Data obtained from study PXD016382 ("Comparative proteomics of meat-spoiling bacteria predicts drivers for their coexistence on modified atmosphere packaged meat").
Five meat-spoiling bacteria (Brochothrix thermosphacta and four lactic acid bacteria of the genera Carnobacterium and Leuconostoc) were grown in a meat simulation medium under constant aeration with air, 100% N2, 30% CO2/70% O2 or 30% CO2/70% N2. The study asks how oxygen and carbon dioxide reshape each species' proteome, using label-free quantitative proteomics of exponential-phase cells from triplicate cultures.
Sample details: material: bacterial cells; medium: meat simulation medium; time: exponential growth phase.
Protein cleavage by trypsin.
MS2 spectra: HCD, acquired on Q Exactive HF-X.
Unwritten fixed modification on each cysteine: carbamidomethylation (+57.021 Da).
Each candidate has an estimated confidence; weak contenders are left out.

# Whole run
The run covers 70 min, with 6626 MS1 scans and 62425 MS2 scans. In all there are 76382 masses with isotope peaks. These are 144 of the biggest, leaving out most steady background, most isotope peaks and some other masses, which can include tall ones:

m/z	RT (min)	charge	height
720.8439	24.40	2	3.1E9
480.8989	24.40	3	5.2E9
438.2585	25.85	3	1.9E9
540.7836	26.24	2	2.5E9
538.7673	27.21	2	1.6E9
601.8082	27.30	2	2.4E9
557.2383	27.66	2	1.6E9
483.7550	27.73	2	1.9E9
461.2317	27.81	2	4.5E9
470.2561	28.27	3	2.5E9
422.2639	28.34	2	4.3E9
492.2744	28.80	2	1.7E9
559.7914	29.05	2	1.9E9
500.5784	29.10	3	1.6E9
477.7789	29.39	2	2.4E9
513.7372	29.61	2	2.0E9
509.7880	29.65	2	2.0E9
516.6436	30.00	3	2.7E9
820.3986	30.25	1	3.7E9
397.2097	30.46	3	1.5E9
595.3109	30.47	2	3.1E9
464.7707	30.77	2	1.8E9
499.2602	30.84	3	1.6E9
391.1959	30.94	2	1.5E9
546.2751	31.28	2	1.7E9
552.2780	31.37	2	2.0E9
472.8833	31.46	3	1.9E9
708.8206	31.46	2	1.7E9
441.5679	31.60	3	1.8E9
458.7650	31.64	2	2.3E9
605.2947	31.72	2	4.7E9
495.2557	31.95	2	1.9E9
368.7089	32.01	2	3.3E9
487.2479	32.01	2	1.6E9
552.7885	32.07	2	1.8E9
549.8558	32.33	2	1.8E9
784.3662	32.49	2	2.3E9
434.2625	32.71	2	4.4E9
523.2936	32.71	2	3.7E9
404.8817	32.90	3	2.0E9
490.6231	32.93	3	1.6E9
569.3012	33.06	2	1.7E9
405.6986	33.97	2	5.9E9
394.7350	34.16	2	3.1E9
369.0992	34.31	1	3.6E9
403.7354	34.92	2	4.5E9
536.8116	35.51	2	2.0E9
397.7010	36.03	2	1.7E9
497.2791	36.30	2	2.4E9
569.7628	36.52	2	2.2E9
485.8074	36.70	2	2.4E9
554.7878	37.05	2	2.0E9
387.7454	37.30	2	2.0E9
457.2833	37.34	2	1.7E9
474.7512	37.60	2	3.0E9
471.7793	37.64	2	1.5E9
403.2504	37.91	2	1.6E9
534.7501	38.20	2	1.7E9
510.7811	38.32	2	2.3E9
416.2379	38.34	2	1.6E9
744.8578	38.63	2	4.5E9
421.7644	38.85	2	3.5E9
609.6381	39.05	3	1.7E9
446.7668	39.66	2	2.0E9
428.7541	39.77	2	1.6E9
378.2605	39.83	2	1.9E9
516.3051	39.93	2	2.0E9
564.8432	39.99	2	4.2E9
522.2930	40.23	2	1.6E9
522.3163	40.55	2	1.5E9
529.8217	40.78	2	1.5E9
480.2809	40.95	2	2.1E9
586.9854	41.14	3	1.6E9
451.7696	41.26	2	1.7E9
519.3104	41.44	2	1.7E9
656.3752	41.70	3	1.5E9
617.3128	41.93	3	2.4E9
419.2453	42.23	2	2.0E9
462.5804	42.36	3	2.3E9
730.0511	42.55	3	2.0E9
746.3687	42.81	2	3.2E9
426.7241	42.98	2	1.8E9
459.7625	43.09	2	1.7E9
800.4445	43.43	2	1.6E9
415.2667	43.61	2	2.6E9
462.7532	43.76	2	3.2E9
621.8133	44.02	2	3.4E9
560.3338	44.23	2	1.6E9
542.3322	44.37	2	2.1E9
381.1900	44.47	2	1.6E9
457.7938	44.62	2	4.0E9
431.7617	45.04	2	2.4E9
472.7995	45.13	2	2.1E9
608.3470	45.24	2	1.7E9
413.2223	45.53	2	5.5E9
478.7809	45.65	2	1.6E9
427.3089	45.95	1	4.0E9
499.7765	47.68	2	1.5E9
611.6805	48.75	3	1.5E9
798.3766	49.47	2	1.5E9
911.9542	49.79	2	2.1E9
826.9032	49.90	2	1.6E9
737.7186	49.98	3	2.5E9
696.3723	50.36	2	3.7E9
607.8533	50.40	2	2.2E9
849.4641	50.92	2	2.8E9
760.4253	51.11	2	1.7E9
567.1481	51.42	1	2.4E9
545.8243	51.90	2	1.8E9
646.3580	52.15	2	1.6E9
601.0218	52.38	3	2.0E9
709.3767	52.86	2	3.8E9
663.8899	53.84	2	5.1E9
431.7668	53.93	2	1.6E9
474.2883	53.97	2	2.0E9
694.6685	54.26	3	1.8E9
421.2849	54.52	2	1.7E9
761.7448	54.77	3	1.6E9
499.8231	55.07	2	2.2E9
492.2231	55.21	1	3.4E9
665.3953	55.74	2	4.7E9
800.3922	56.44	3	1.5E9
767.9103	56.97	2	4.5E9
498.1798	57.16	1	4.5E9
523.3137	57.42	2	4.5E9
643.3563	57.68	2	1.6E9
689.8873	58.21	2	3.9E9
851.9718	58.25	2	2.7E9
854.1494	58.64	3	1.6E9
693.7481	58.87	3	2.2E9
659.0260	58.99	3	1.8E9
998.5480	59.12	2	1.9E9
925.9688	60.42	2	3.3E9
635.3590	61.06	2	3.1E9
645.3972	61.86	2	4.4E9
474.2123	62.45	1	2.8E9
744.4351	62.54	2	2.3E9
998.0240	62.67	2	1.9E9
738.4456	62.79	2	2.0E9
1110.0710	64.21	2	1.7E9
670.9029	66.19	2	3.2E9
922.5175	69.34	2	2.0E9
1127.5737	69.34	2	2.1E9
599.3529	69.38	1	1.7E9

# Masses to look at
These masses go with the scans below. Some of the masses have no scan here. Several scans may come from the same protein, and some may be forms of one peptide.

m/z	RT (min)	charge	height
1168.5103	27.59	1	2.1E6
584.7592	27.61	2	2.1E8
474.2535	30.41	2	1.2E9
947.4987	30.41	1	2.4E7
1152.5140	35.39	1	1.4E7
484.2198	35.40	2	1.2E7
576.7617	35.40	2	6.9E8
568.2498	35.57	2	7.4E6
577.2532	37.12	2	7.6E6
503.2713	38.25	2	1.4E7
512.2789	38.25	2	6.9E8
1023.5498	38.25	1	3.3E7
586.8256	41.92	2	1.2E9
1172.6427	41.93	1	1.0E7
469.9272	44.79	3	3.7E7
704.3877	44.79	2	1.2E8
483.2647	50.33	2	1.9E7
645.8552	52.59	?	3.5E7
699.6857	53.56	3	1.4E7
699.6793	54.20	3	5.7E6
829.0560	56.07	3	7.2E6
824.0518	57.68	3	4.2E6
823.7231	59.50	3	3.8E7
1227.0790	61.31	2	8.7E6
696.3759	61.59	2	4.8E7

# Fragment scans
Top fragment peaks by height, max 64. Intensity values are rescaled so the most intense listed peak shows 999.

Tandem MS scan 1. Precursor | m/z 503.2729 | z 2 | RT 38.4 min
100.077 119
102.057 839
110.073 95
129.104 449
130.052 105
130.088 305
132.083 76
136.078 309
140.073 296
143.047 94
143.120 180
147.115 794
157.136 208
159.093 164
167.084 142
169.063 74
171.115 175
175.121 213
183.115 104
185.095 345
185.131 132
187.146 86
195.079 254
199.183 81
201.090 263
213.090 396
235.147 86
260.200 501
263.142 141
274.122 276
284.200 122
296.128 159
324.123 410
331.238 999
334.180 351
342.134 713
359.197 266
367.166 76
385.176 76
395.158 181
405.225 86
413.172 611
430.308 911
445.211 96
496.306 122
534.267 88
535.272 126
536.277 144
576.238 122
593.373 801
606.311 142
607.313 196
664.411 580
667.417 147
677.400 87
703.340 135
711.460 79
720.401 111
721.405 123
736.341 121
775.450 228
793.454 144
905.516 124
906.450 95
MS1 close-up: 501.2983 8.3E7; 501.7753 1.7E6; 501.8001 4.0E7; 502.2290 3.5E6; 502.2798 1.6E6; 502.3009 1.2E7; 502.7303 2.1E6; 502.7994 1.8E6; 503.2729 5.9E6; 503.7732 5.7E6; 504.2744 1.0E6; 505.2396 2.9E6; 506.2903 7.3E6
Leading candidate: ET[-18.0106]EAYVALK
Confidence: 0.60
Lower-ranked matches: E[-18.0106]TEAYVALK (prob. 0.25)
Identified fragments, taking the likeliest candidate: {"102.057": "a1", "129.104": "y1-H2O", "130.088": "y1-NH3", "136.078": "immonium Y", "143.120": "VA-CO internal", "147.115": "y1", "157.136": "AL-CO internal", "171.115": "VA internal", "185.095": "a2", "185.131": "AL internal", "195.079": "b2-H2O", "201.090": "EA internal", "213.090": "b2", "235.147": "YV-CO internal", "260.200": "y2", "263.142": "YV internal", "284.200": "VAL internal", "324.123": "b3-H2O", "331.238": "y3", "334.180": "AYV internal", "342.134": "b3", "385.176": "a4", "395.158": "b4-H2O", "413.172": "b4", "430.308": "y4", "576.238": "b5", "593.373": "y5", "664.411": "y6", "775.450": "y7-H2O", "793.454": "y7"}

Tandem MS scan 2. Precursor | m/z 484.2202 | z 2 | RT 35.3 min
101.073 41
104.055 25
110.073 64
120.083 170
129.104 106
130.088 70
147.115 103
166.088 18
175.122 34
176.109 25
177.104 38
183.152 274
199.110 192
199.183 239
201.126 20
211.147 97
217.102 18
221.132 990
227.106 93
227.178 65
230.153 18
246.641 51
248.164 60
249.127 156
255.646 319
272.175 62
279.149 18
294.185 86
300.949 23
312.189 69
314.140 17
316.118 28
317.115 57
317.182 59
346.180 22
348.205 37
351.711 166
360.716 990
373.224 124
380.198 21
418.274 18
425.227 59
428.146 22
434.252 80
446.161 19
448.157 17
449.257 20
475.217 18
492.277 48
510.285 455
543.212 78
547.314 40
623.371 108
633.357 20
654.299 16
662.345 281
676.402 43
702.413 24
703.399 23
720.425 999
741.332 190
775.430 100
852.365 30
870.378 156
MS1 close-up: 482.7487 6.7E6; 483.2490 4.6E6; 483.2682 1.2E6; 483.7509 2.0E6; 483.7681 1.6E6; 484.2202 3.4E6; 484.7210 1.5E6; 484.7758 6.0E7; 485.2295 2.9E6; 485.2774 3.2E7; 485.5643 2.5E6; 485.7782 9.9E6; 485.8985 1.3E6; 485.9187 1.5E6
Leading candidate: PESNDMFK
Confidence: 0.85
Lower-ranked matches: other (prob. 0.15)
Identified fragments: {"104.055": "immonium M", "120.083": "immonium F", "129.104": "y1-H2O", "130.088": "y1-NH3", "147.115": "y1", "199.110": "a2", "227.106": "b2", "294.185": "y2", "314.140": "b3", "425.227": "y3", "475.217": "p-H2O²⁺", "543.212": "b5", "654.299": "y5", "741.332": "y6", "852.365": "y7-H2O", "870.378": "y7"}

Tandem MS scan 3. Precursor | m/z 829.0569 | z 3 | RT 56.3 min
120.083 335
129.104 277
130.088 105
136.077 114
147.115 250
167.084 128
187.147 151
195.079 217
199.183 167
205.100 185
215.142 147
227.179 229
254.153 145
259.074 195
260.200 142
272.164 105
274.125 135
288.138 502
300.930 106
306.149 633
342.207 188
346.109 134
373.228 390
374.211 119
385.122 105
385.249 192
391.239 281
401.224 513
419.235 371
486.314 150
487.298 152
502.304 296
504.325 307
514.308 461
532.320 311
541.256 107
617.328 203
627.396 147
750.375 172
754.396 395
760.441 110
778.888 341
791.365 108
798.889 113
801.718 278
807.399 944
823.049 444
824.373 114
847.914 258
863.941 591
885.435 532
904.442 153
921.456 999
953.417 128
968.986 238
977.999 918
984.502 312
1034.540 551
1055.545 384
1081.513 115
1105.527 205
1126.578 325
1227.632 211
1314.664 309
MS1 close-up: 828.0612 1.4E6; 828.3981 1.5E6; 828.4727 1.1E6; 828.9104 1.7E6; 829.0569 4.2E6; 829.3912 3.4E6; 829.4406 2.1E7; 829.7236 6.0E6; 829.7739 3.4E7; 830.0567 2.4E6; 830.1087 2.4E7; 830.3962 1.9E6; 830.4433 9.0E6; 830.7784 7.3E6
Leading candidate: QM[+15.9949]SGEEILEEEIKEAQEM[+15.9949]AMK
Confidence: 0.70
Lower-ranked matches: QM[+15.9949]SGEEILEEEIKEAQEMAM[+15.9949]K (prob. 0.20)
Identified fragments, taking the likeliest candidate: {"129.104": "y1-H2O", "130.088": "y1-NH3", "147.115": "y1", "259.074": "b2-NH3", "346.109": "b3-NH3", "541.256": "y9²⁺", "791.365": "y13²⁺", "823.049": "p-H2O³⁺", "824.373": "y7", "847.914": "y14²⁺", "904.442": "y15²⁺", "953.417": "y8", "968.986": "y16²⁺", "1081.513": "y9", "1105.527": "y19²⁺"}
Looks chimeric with: FGTILIDLGGGQSTAAVMHDNQLK (3+, m/z 829.44): b2 205.100, y2 260.200, b3 306.149, b4 419.235, y4 502.304, b5 532.320, y5 617.328, y6 754.396, y7 885.435, y8 984.502, y9 1055.545, y10 1126.578, y11 1227.632, y12 1314.664

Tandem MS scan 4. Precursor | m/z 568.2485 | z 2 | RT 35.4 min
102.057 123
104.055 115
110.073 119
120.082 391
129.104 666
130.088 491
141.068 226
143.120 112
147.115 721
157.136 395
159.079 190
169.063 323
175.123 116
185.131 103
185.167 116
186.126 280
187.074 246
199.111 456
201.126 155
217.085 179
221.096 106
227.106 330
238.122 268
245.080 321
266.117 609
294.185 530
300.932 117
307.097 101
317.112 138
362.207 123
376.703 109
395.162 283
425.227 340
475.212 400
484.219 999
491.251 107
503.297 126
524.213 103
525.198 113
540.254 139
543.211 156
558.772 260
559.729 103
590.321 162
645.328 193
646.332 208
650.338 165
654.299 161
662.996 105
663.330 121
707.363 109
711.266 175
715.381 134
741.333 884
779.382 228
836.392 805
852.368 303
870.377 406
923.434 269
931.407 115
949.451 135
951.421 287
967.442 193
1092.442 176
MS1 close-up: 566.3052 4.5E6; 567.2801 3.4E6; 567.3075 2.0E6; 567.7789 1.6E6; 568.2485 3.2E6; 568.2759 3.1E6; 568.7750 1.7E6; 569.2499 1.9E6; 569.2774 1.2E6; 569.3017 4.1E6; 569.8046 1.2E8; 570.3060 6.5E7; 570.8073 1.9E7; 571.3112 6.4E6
Compared with scan 2, this peptide measures about 168.06 Da heavier. Recurring here: that scan's y1, y2, y3, y5, y6 and y7. Shifted by that mass: that scan's b2 to 395.162 (b4 here), b5 to 711.266 (b7 here).
Leading candidate: AN[-17.0265]PESNDMFK
Confidence: 0.75
Lower-ranked matches: other (prob. 0.25)
Identified fragments: {"102.057": "immonium E", "104.055": "immonium M", "120.082": "immonium F", "129.104": "y1-H2O", "130.088": "y1-NH3", "141.068": "a2", "147.115": "y1", "169.063": "b2", "199.111": "PE-CO internal", "217.085": "ES internal", "227.106": "PE internal", "238.122": "a3", "266.117": "b3", "294.185": "y2", "317.112": "SND internal", "395.162": "b4", "425.227": "y3", "475.212": "y8-H2O²⁺", "484.219": "y8²⁺", "524.213": "y9-NH3²⁺", "540.254": "y4", "543.211": "PESND internal", "559.729": "p-NH3²⁺", "654.299": "y5", "711.266": "b7", "741.333": "y6", "852.368": "y7-H2O", "870.377": "y7"}

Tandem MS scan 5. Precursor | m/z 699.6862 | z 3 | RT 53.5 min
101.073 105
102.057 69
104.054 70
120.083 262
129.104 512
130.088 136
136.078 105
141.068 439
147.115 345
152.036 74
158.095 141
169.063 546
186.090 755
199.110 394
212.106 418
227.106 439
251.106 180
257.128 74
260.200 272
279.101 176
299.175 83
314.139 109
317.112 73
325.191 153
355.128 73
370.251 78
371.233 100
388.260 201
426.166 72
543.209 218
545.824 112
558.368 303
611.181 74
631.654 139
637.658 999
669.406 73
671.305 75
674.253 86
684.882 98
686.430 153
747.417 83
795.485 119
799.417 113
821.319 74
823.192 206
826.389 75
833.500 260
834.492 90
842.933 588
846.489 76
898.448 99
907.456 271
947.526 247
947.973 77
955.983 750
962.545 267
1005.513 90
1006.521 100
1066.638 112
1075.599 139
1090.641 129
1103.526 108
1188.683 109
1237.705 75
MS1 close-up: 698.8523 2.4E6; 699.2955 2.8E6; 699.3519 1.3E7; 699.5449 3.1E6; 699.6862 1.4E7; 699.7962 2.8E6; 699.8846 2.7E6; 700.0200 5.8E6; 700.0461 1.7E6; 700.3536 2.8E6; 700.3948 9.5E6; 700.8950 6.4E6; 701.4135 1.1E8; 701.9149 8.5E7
Leading candidate: ANPESNDMFKEFQGIQIK at M+1
Confidence: 0.99
Identified fragments: {"101.073": "immonium Q", "102.057": "immonium E", "104.054": "immonium M", "120.083": "immonium F", "129.104": "y1-H2O", "130.088": "y1-NH3", "147.115": "y1", "158.095": "a2", "169.063": "b2-NH3", "186.090": "b2", "199.110": "PE-CO internal", "212.106": "NP internal", "227.106": "PE internal", "260.200": "y2", "299.175": "QGI internal", "314.139": "PES internal", "317.112": "SND internal", "370.251": "y3-H2O", "371.233": "y3-NH3", "388.260": "y3", "543.209": "PESND internal", "545.824": "y9²⁺", "558.368": "y5", "637.658": "y16³⁺", "669.406": "y6-NH3", "674.253": "PESNDM internal", "684.882": "y11²⁺", "686.430": "y6", "799.417": "y13²⁺", "833.500": "y7", "842.933": "y14²⁺", "898.448": "y15-H2O²⁺", "907.456": "y15²⁺", "955.983": "y16²⁺", "962.545": "y8", "1090.641": "y9", "1237.705": "y10"}

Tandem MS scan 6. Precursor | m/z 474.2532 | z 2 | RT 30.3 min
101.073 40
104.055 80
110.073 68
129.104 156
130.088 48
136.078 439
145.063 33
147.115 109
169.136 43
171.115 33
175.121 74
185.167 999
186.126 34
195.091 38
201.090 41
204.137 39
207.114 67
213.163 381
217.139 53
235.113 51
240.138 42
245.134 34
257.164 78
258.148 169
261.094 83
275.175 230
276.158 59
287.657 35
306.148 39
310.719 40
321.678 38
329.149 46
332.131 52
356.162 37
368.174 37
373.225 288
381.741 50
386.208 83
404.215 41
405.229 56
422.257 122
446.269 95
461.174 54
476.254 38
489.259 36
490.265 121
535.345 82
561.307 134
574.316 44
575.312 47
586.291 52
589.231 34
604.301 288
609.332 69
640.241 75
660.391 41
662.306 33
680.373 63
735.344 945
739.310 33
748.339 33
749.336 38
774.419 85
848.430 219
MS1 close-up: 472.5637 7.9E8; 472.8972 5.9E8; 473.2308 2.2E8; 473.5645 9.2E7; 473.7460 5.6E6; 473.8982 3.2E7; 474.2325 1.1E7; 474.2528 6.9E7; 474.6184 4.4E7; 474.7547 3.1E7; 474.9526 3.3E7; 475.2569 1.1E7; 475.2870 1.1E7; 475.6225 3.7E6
Leading candidate: VLMEAEQK
Confidence: 0.99
Identified fragments: {"101.073": "immonium Q", "104.055": "immonium M", "129.104": "y1-H2O", "130.088": "y1-NH3", "147.115": "y1", "185.167": "a2", "201.090": "EA internal", "213.163": "b2", "217.139": "LM-CO internal", "245.134": "LM internal", "257.164": "y2-H2O", "258.148": "y2-NH3", "261.094": "ME internal", "275.175": "y2", "329.149": "AEQ internal", "332.131": "MEA internal", "368.174": "y6²⁺", "386.208": "y3-H2O", "404.215": "y3", "461.174": "MEAE internal", "586.291": "y5-H2O", "604.301": "y5", "735.344": "y6", "848.430": "y7"}
Looks chimeric with: KVGHIINVASQAGK (3+, m/z 474.62): y2 204.137, b4 422.257, y5 490.265, b5 535.345, y6 561.307, y8 774.419

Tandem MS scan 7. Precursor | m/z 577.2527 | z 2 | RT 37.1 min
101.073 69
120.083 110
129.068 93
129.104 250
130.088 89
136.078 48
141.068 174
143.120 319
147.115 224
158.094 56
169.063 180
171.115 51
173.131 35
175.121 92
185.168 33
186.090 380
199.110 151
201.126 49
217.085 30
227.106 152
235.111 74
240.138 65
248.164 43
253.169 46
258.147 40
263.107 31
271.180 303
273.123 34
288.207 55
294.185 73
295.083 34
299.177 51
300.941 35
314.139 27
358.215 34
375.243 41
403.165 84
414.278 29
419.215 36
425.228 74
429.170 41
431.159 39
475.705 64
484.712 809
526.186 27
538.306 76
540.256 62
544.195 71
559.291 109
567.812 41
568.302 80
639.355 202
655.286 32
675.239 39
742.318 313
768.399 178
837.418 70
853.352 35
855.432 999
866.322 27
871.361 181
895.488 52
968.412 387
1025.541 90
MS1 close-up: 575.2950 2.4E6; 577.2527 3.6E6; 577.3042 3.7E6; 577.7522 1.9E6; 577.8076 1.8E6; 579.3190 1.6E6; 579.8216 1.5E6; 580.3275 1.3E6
Relative to scan 2, this peptide measures about 186.07 Da heavier. Recurring here: scan 2's y1, y2 and y3.
Leading candidate: ANPESN[+0.9840]DMFK
Confidence: 0.99
Identified fragments: {"120.083": "immonium F", "129.104": "y1-H2O", "130.088": "y1-NH3", "147.115": "y1", "158.094": "a2", "169.063": "b2-NH3", "186.090": "b2", "294.185": "y2", "314.139": "PES internal", "425.228": "y3", "429.170": "PESN[+0.9840] internal", "475.705": "y8-H2O²⁺", "484.712": "y8²⁺", "540.256": "y4", "544.195": "PESN[+0.9840]D internal", "655.286": "y5", "675.239": "PESN[+0.9840]DM internal", "742.318": "y6", "853.352": "y7-H2O", "871.361": "y7", "968.412": "y8"}

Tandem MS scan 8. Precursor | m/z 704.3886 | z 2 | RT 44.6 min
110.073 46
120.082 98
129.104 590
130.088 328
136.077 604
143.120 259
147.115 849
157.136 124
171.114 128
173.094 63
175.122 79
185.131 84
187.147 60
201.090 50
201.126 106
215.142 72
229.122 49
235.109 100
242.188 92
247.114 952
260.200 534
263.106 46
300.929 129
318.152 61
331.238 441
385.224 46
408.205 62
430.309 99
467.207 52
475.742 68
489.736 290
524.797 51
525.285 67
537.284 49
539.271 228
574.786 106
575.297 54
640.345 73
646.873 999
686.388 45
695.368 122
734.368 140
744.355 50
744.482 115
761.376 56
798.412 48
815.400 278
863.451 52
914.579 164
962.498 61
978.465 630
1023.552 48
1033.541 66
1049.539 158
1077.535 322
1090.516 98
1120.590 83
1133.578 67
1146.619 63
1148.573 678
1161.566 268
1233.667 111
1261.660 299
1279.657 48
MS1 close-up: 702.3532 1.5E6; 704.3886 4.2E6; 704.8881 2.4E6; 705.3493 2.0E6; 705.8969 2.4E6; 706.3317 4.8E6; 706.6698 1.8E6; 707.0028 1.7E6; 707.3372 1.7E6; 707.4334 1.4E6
Leading candidate: DLRETEAYVALK
Confidence: 0.99
Identified fragments: {"129.104": "y1-H2O", "130.088": "y1-NH3", "136.077": "immonium Y", "143.120": "VA-CO internal", "147.115": "y1", "157.136": "AL-CO internal", "171.114": "VA internal", "173.094": "EA-CO internal", "185.131": "AL internal", "201.090": "EA internal", "201.126": "a2", "229.122": "b2", "235.109": "AY internal", "242.188": "y2-H2O", "260.200": "y2", "331.238": "y3", "385.224": "b3", "408.205": "b7²⁺", "430.309": "y4", "489.736": "b8²⁺", "539.271": "b9²⁺", "574.786": "b10²⁺", "646.873": "y11²⁺", "744.355": "b6", "815.400": "b7", "978.465": "b8", "1023.552": "y9", "1049.539": "a9", "1077.535": "b9", "1148.573": "b10", "1233.667": "a11", "1261.660": "b11"}

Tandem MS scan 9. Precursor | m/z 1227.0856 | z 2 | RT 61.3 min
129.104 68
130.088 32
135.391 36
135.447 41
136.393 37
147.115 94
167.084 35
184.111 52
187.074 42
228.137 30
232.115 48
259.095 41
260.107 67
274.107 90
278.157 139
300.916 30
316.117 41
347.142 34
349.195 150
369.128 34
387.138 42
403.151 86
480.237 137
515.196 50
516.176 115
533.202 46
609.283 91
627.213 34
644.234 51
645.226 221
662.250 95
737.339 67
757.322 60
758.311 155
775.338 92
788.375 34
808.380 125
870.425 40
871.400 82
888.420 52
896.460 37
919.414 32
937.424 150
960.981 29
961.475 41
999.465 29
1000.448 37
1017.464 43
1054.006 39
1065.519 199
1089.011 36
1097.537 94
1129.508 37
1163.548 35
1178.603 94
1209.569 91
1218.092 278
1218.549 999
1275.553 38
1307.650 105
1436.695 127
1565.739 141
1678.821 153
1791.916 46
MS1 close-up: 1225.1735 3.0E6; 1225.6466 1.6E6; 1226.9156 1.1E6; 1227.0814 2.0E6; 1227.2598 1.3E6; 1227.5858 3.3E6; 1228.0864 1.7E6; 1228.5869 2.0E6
Leading candidate: QMSGEEILEEEIKEAQEMAMK
Confidence: 0.99
Identified fragments: {"129.104": "y1-H2O", "130.088": "y1-NH3", "147.115": "y1", "187.074": "GE internal", "232.115": "a2", "259.095": "EE internal", "260.107": "b2", "274.107": "SGE internal", "278.157": "y2", "316.117": "GEE internal", "347.142": "b3", "349.195": "y3", "387.138": "b4-NH3", "403.151": "SGEE internal", "480.237": "y4", "515.196": "b5-H2O", "609.283": "y5", "645.226": "b6-NH3", "662.250": "b6", "737.339": "y6", "757.322": "b7-H2O", "758.311": "b7-NH3", "775.338": "b7", "808.380": "y7", "871.400": "b8-NH3", "888.420": "b8", "896.460": "y15²⁺", "919.414": "y8-H2O", "937.424": "y8", "960.981": "y16²⁺", "961.475": "y16²⁺ 13C", "999.465": "b9-H2O", "1000.448": "b9-NH3", "1017.464": "b9", "1054.006": "y18²⁺", "1065.519": "y9", "1089.011": "y19-NH3²⁺", "1097.537": "y19²⁺", "1178.603": "y10", "1275.553": "b11", "1307.650": "y11", "1436.695": "y12", "1565.739": "y13", "1678.821": "y14", "1791.916": "y15"}

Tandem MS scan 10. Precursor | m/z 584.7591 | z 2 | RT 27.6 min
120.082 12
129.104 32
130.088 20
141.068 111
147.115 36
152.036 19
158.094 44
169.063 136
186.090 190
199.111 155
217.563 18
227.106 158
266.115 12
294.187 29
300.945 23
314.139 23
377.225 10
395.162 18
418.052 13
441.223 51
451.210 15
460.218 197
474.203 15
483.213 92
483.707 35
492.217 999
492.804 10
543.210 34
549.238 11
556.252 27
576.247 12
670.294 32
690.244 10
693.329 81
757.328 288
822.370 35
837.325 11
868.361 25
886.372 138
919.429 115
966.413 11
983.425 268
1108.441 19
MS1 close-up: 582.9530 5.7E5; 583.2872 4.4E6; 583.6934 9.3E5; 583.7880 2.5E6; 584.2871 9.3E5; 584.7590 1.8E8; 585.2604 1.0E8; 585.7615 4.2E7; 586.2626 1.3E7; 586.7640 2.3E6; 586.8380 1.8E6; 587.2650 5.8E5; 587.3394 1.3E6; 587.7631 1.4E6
Relative to scan 7, this peptide measures about 15.01 Da heavier. Recurring here: scan 7's b2, y1 and y2. Shifted by that mass, divided by the ion's charge: scan 7's y5 to 670.294, y6 to 757.328, y7 to 886.372, y8 to 983.425, y8²⁺ to 492.217.
Leading candidate: ANPESNDM[+15.9949]FK
Confidence: 0.99
Identified fragments: {"120.082": "immonium F", "129.104": "y1-H2O", "130.088": "y1-NH3", "147.115": "y1", "158.094": "a2", "169.063": "b2-NH3", "186.090": "b2", "199.111": "PE-CO internal", "227.106": "PE internal", "266.115": "b3-NH3", "294.187": "y2", "314.139": "PES internal", "377.225": "y3-CH4SO", "395.162": "b4-NH3", "441.223": "y3", "460.218": "y8-CH4SO²⁺", "483.213": "y8-H2O²⁺", "483.707": "y8-NH3²⁺", "492.217": "y8²⁺", "543.210": "PESND internal", "549.238": "y9²⁺", "556.252": "y4", "576.247": "p-NH3²⁺", "670.294": "y5", "693.329": "y6-CH4SO", "757.328": "y6", "822.370": "y7-CH4SO", "868.361": "y7-H2O", "886.372": "y7", "919.429": "y8-CH4SO", "983.425": "y8"}

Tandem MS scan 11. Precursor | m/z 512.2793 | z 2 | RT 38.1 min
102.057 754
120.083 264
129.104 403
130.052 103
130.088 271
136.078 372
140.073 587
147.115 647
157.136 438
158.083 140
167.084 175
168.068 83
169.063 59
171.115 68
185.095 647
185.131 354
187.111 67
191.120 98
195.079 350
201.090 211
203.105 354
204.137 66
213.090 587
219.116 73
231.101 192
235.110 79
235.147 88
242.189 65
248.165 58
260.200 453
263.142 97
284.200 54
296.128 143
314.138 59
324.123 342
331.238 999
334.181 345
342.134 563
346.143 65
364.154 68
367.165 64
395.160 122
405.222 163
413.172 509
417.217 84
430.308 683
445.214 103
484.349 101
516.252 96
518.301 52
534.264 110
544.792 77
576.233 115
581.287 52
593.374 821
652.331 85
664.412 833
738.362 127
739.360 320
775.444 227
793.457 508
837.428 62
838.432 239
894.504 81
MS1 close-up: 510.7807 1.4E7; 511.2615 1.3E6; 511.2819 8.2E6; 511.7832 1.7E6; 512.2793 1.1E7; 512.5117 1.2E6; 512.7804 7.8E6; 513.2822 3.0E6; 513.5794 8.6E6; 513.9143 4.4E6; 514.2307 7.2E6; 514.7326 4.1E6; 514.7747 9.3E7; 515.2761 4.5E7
Against scan 8, this peptide measures about 384.22 Da lighter. Recurring here: scan 8's y1, y2, y3 and y4.
Leading candidate: ETEAYVALK
Confidence: 0.99
Identified fragments: {"102.057": "a1", "129.104": "y1-H2O", "130.088": "y1-NH3", "136.078": "immonium Y", "147.115": "y1", "157.136": "AL-CO internal", "171.115": "VA internal", "185.131": "AL internal", "201.090": "EA internal", "203.105": "a2", "213.090": "b2-H2O", "231.101": "b2", "235.110": "AY internal", "235.147": "YV-CO internal", "242.189": "y2-H2O", "260.200": "y2", "263.142": "YV internal", "284.200": "VAL internal", "331.238": "y3", "334.181": "AYV internal", "342.134": "b3-H2O", "346.143": "EAY-H2O internal", "364.154": "EAY internal", "413.172": "b4-H2O", "430.308": "y4", "576.233": "b5-H2O", "593.374": "y5", "664.412": "y6", "775.444": "y7-H2O", "793.457": "y7", "894.504": "y8"}

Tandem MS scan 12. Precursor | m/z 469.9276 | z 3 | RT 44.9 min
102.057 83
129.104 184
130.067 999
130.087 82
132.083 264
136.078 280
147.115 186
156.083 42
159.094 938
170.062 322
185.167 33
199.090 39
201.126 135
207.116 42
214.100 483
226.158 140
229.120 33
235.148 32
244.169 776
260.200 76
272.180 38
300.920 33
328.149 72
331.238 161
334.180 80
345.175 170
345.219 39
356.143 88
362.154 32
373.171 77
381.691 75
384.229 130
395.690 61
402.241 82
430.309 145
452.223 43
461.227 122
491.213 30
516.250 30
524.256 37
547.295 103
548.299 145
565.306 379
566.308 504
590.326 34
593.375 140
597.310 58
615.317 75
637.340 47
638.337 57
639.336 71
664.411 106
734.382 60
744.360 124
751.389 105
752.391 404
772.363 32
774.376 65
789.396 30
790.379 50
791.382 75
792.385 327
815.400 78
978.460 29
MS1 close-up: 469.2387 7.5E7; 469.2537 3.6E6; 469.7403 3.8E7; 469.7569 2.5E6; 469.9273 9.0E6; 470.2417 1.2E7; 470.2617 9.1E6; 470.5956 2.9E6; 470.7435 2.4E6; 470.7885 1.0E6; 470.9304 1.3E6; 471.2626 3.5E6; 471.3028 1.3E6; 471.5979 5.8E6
Same neutral mass as scan 8, at another charge and at about the same time. The peaks in common include scan 8's b2, b6, b7, b8, y1, y2, y3 and y4.
Leading candidate: DLRETEAYVALK
Confidence: 0.99
Identified fragments: {"102.057": "immonium E", "129.104": "y1-H2O", "130.087": "y1-NH3", "136.078": "immonium Y", "147.115": "y1", "201.126": "a2", "229.120": "b2", "260.200": "y2", "331.238": "y3", "430.309": "y4", "590.326": "y10²⁺", "593.375": "y5", "597.310": "b5-H2O", "615.317": "b5", "664.411": "y6", "744.360": "b6", "815.400": "b7", "978.460": "b8"}
Looks chimeric with: WWYGTPK (2+, m/z 469.24): y2 244.169, y3 345.219, b2 373.171, y4 402.241, y5 565.306, y6 751.389

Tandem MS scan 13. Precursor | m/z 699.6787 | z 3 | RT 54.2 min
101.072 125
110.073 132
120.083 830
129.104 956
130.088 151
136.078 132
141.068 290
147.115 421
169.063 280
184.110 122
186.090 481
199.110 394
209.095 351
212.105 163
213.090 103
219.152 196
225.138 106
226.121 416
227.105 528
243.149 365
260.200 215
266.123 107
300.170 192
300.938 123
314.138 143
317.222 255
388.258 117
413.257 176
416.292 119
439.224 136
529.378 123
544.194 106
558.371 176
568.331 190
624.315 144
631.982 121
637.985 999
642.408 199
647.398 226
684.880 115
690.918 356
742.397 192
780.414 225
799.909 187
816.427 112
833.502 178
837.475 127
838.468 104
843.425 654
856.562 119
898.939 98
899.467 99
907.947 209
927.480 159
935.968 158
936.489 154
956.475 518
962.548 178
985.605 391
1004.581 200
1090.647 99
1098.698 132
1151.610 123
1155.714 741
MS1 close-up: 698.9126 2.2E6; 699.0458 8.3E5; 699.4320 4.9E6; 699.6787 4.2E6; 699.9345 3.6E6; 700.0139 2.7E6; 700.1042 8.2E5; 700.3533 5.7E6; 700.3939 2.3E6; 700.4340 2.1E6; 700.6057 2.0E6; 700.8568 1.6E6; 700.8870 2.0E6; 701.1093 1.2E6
Relative to scan 7, the neutral mass is about 943.52 Da heavier. Recurring here: that scan's b2 and y1. Shifted by that mass, divided by the ion's charge: scan 7's y8²⁺ to 956.475 (y16²⁺ here).
Leading candidate: ANPESN[+0.9840]DMFKEFQGIQIK
Confidence: 0.99
Identified fragments: {"101.072": "immonium Q", "120.083": "immonium F", "129.104": "y1-H2O", "130.088": "y1-NH3", "147.115": "y1", "169.063": "b2-NH3", "186.090": "b2", "260.200": "y2", "314.138": "PES internal", "388.258": "y3", "544.194": "PESN[+0.9840]D internal", "558.371": "y5", "637.985": "y16³⁺", "684.880": "y11²⁺", "742.397": "y12²⁺", "799.909": "y13²⁺", "833.502": "y7", "843.425": "y14²⁺", "898.939": "y15-H2O²⁺", "907.947": "y15²⁺", "956.475": "y16²⁺", "962.548": "y8", "1090.647": "y9"}

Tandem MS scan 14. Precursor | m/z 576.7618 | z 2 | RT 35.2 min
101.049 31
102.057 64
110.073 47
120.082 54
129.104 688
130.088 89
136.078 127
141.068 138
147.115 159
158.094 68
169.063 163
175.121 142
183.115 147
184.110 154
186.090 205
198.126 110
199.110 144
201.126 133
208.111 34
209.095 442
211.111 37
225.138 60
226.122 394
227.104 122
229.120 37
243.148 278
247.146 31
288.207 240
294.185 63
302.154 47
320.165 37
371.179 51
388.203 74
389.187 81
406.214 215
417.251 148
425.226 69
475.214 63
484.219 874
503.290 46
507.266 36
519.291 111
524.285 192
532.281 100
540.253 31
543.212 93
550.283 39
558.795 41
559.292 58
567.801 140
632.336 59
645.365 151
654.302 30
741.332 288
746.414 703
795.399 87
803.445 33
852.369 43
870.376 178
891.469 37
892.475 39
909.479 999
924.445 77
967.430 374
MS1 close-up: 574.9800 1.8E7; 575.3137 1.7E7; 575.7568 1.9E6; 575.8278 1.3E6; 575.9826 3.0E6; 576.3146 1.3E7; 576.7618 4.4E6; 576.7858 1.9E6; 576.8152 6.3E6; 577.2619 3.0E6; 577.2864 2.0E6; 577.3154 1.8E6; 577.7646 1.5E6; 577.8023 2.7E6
Compared with scan 7, this peptide measures about 0.98 Da lighter. The peaks in common include that scan's b2, y1, y2, y3 and y4. Moved by the same mass, divided by the ion's charge: scan 7's y5 to 654.302, y6 to 741.332, y7 to 870.376, y8 to 967.430, y8²⁺ to 484.219.
Leading candidate: ANPESNDMFK
Confidence: 0.99
Identified fragments: {"102.057": "immonium E", "120.082": "immonium F", "129.104": "y1-H2O", "130.088": "y1-NH3", "147.115": "y1", "158.094": "a2", "169.063": "b2-NH3", "186.090": "b2", "294.185": "y2", "425.226": "y3", "475.214": "y8-H2O²⁺", "484.219": "y8²⁺", "540.253": "y4", "543.212": "PESND internal", "654.302": "y5", "741.332": "y6", "852.369": "y7-H2O", "870.376": "y7", "967.430": "y8"}

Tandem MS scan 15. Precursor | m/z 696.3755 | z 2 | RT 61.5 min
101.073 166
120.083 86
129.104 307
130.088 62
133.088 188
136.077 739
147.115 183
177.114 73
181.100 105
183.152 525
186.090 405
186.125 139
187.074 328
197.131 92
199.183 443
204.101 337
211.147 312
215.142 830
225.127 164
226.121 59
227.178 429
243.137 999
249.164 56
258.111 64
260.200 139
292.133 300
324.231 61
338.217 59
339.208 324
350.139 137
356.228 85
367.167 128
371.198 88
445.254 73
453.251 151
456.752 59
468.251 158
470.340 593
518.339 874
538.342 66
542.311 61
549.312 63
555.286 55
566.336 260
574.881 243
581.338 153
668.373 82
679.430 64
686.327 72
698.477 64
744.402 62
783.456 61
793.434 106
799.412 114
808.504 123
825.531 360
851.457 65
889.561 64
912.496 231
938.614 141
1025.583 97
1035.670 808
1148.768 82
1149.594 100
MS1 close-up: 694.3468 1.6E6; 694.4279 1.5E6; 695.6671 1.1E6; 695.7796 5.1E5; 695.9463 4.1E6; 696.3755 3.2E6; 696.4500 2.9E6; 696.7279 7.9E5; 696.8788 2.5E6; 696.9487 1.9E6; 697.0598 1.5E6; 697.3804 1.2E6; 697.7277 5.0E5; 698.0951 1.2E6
Leading candidate: IIMSPIQELYQG
Confidence: 0.99
Identified fragments: {"101.073": "immonium Q", "136.077": "immonium Y", "186.090": "y2-H2O", "187.074": "y2-NH3", "199.183": "a2", "204.101": "y2", "227.178": "b2", "339.208": "PIQ internal", "350.139": "y3-NH3", "367.167": "y3", "371.198": "IQE internal", "445.254": "b4", "468.251": "PIQE internal", "542.311": "b5", "581.338": "PIQEL internal", "744.402": "PIQELY internal", "783.456": "b7", "912.496": "b8", "1025.583": "b9"}
Looks chimeric with: EILPIQNIPILK (2+, m/z 695.95): y1 147.115, b2 243.137, y2 260.200, y4 470.340, y7 825.531, y8 938.614, y9 1035.670

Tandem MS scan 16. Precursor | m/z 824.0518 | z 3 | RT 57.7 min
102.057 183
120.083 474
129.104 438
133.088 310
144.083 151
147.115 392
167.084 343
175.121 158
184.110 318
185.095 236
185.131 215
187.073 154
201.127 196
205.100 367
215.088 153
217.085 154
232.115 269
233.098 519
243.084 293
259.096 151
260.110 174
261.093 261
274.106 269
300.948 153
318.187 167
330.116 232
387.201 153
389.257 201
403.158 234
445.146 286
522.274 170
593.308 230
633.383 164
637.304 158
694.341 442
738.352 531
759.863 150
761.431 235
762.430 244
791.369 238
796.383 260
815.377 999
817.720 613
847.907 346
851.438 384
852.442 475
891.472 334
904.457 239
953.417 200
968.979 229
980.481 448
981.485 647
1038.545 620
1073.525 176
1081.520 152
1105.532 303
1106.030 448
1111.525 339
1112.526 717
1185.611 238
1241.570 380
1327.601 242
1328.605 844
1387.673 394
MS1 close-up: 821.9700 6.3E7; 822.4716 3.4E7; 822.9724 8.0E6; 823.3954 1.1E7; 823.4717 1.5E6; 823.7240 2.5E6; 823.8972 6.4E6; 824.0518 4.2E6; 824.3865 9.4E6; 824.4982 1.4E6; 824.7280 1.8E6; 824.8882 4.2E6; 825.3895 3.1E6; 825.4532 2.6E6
Leading candidate: Q[+0.9840]MSGEEILEEEIKEAQEM[+15.9949]AMK
Confidence: 0.60
Lower-ranked matches: Q[+0.9840]MSGEEILEEEIKEAQEMAM[+15.9949]K (prob. 0.30)
Identified fragments, taking the likeliest candidate: {"102.057": "a1", "129.104": "y1-H2O", "147.115": "y1", "233.098": "a2", "243.084": "b2-H2O", "261.093": "b2", "274.106": "SGE internal", "330.116": "b3-H2O", "791.369": "y13²⁺", "815.377": "b14-NH3²⁺", "847.907": "y14²⁺", "904.457": "y15²⁺", "953.417": "y8", "968.979": "y16²⁺", "1073.525": "y19-CH4SO²⁺", "1081.520": "y9", "1105.532": "y19²⁺", "1106.030": "y19²⁺ 13C"}

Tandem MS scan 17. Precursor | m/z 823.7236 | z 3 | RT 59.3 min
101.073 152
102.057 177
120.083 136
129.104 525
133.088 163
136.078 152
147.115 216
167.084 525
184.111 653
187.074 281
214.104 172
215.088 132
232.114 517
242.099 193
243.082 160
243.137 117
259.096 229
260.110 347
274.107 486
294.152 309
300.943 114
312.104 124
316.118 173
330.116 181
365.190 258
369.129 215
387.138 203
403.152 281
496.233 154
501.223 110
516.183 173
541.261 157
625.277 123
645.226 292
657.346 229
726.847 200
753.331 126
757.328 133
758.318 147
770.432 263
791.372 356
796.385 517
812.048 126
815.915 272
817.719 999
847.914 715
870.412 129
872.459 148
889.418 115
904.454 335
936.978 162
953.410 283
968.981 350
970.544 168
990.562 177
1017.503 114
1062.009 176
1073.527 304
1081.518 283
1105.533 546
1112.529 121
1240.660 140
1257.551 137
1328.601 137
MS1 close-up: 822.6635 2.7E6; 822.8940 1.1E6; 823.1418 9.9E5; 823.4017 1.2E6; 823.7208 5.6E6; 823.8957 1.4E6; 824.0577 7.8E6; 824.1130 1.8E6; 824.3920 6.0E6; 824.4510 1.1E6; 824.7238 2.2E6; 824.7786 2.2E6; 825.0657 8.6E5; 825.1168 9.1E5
Relative to scan 9, this peptide measures about 15.99 Da heavier. The peaks in common include that scan's b2 and y1. Moved by the same mass: that scan's y2 to 294.152, y3 to 365.190, y4 to 496.233, y5 to 625.277, y6 to 753.331.
Leading candidate: QMSGEEILEEEIKEAQEMAM[+15.9949]K
Confidence: 0.99
Identified fragments: {"101.073": "a1", "102.057": "immonium E", "129.104": "y1-H2O", "147.115": "y1", "187.074": "GE internal", "232.114": "a2", "242.099": "b2-H2O", "243.082": "b2-NH3", "243.137": "EI internal", "259.096": "EE internal", "260.110": "b2", "274.107": "SGE internal", "294.152": "y2", "316.118": "GEE internal", "330.116": "b3-NH3", "365.190": "y3", "387.138": "b4-NH3", "403.152": "SGEE internal", "496.233": "y4", "501.223": "LEEE internal", "516.183": "b5-NH3", "541.261": "y9²⁺", "625.277": "y5", "645.226": "b6-NH3", "726.847": "y12²⁺", "753.331": "y6", "757.328": "b7-H2O", "758.318": "b7-NH3", "791.372": "y13²⁺", "815.915": "y14-CH4SO²⁺", "817.719": "p-H2O³⁺", "847.914": "y14²⁺", "870.412": "b8-H2O", "872.459": "y15-CH4SO²⁺", "889.418": "y8-CH4SO", "904.454": "y15²⁺", "936.978": "y16-CH4SO²⁺", "968.981": "y16²⁺", "1062.009": "y18²⁺", "1073.527": "y19-CH4SO²⁺", "1081.518": "y9", "1105.533": "y19²⁺", "1257.551": "b11-H2O"}

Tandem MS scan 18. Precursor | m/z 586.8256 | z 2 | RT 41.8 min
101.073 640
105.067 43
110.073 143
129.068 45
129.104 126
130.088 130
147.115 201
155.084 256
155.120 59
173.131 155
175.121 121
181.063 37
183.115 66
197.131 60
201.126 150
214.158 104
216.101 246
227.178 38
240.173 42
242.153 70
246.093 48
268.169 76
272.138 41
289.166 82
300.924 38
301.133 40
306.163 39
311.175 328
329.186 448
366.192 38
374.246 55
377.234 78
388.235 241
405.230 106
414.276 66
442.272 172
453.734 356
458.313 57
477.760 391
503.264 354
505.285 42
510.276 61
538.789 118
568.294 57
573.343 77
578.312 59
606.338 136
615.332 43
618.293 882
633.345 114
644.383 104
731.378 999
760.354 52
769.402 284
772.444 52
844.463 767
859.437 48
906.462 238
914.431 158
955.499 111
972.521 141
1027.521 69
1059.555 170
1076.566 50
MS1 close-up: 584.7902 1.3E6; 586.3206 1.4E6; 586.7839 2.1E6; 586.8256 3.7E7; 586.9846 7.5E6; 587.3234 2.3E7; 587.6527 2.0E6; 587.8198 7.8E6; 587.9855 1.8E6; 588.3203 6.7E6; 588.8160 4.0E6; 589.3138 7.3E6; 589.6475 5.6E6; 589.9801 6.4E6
Leading candidate: LSQLIDDVNR
Confidence: 0.99
Identified fragments: {"101.073": "immonium Q", "173.131": "a2", "175.121": "y1", "183.115": "b2-H2O", "201.126": "b2", "214.158": "QL-CO internal", "216.101": "SQ internal", "227.178": "LI internal", "242.153": "QL internal", "272.138": "y2-NH3", "289.166": "y2", "301.133": "y5-NH3²⁺", "311.175": "b3-H2O", "329.186": "b3", "366.192": "y6²⁺", "388.235": "y3", "414.276": "a4", "442.272": "b4", "477.760": "y8-H2O²⁺", "503.264": "y4", "578.312": "p-NH3²⁺", "618.293": "y5", "731.378": "y6", "844.463": "y7", "955.499": "y8-NH3", "972.521": "y8", "1059.555": "y9"}
Looks chimeric with: FRDLTPEQQADVIAR (3+, m/z 586.98): y4 458.313, y5 573.343, b5 633.345, y6 644.383, y7 772.444, b7 859.437

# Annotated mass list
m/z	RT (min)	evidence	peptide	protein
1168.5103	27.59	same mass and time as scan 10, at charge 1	ANPESNDM[+15.9949]FK	UPF0342 protein RAK27_15575 (A0AAW9JTA1)
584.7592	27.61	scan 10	ANPESNDM[+15.9949]FK	UPF0342 protein RAK27_15575 (A0AAW9JTA1)
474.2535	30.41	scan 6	VLMEAEQK	UPF0342 protein RAK27_15575 (A0AAW9JTA1)
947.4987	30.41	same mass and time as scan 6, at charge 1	VLMEAEQK	UPF0342 protein RAK27_15575 (A0AAW9JTA1)
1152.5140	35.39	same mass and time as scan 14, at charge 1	ANPESNDMFK	UPF0342 protein RAK27_15575 (A0AAW9JTA1)
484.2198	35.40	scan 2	PESNDMFK	UPF0342 protein RAK27_15575 (A0AAW9JTA1)
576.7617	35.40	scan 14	ANPESNDMFK	UPF0342 protein RAK27_15575 (A0AAW9JTA1)
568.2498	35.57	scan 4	AN[-17.0265]PESNDMFK (uncertain)	UPF0342 protein RAK27_15575 (A0AAW9JTA1), if the peptide is right
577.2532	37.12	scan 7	ANPESN[+0.9840]DMFK	UPF0342 protein RAK27_15575 (A0AAW9JTA1)
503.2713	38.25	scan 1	ET[-18.0106]EAYVALK (site uncertain)	UPF0342 protein RAK27_15575 (A0AAW9JTA1)
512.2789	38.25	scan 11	ETEAYVALK	UPF0342 protein RAK27_15575 (A0AAW9JTA1)
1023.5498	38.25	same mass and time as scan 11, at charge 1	ETEAYVALK	UPF0342 protein RAK27_15575 (A0AAW9JTA1)
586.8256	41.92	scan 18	LSQLIDDVNR	UPF0342 protein RAK27_15575 (A0AAW9JTA1)
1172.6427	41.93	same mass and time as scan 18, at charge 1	LSQLIDDVNR	UPF0342 protein RAK27_15575 (A0AAW9JTA1)
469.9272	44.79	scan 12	DLRETEAYVALK	UPF0342 protein RAK27_15575 (A0AAW9JTA1)
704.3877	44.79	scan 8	DLRETEAYVALK	UPF0342 protein RAK27_15575 (A0AAW9JTA1)
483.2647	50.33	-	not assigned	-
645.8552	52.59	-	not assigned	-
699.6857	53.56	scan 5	ANPESNDMFKEFQGIQIK at M+1	UPF0342 protein RAK27_15575 (A0AAW9JTA1)
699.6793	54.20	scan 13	ANPESN[+0.9840]DMFKEFQGIQIK	UPF0342 protein RAK27_15575 (A0AAW9JTA1)
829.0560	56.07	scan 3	QM[+15.9949]SGEEILEEEIKEAQEM[+15.9949]AMK (site uncertain)	UPF0342 protein RAK27_15575 (A0AAW9JTA1)
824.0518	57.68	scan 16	Q[+0.9840]MSGEEILEEEIKEAQEM[+15.9949]AMK (site uncertain)	UPF0342 protein RAK27_15575 (A0AAW9JTA1)
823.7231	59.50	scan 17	QMSGEEILEEEIKEAQEMAM[+15.9949]K	UPF0342 protein RAK27_15575 (A0AAW9JTA1)
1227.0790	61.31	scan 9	QMSGEEILEEEIKEAQEMAMK	UPF0342 protein RAK27_15575 (A0AAW9JTA1)
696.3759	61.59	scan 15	IIMSPIQELYQG	UPF0342 protein RAK27_15575 (A0AAW9JTA1)

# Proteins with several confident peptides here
- Scans 1, 2, 3, 5, 6, 7, 8, 9, 10, 11, 12, 13, 14, 15, 16, 17 and 18: 9 peptides of UPF0342 protein RAK27_15575 (RAK27_15575, A0AAW9JTA1). These scans cover residues 15-26, 34-51, 56-76 and 85-114 of its 114 residues. Scan 4 may belong here too.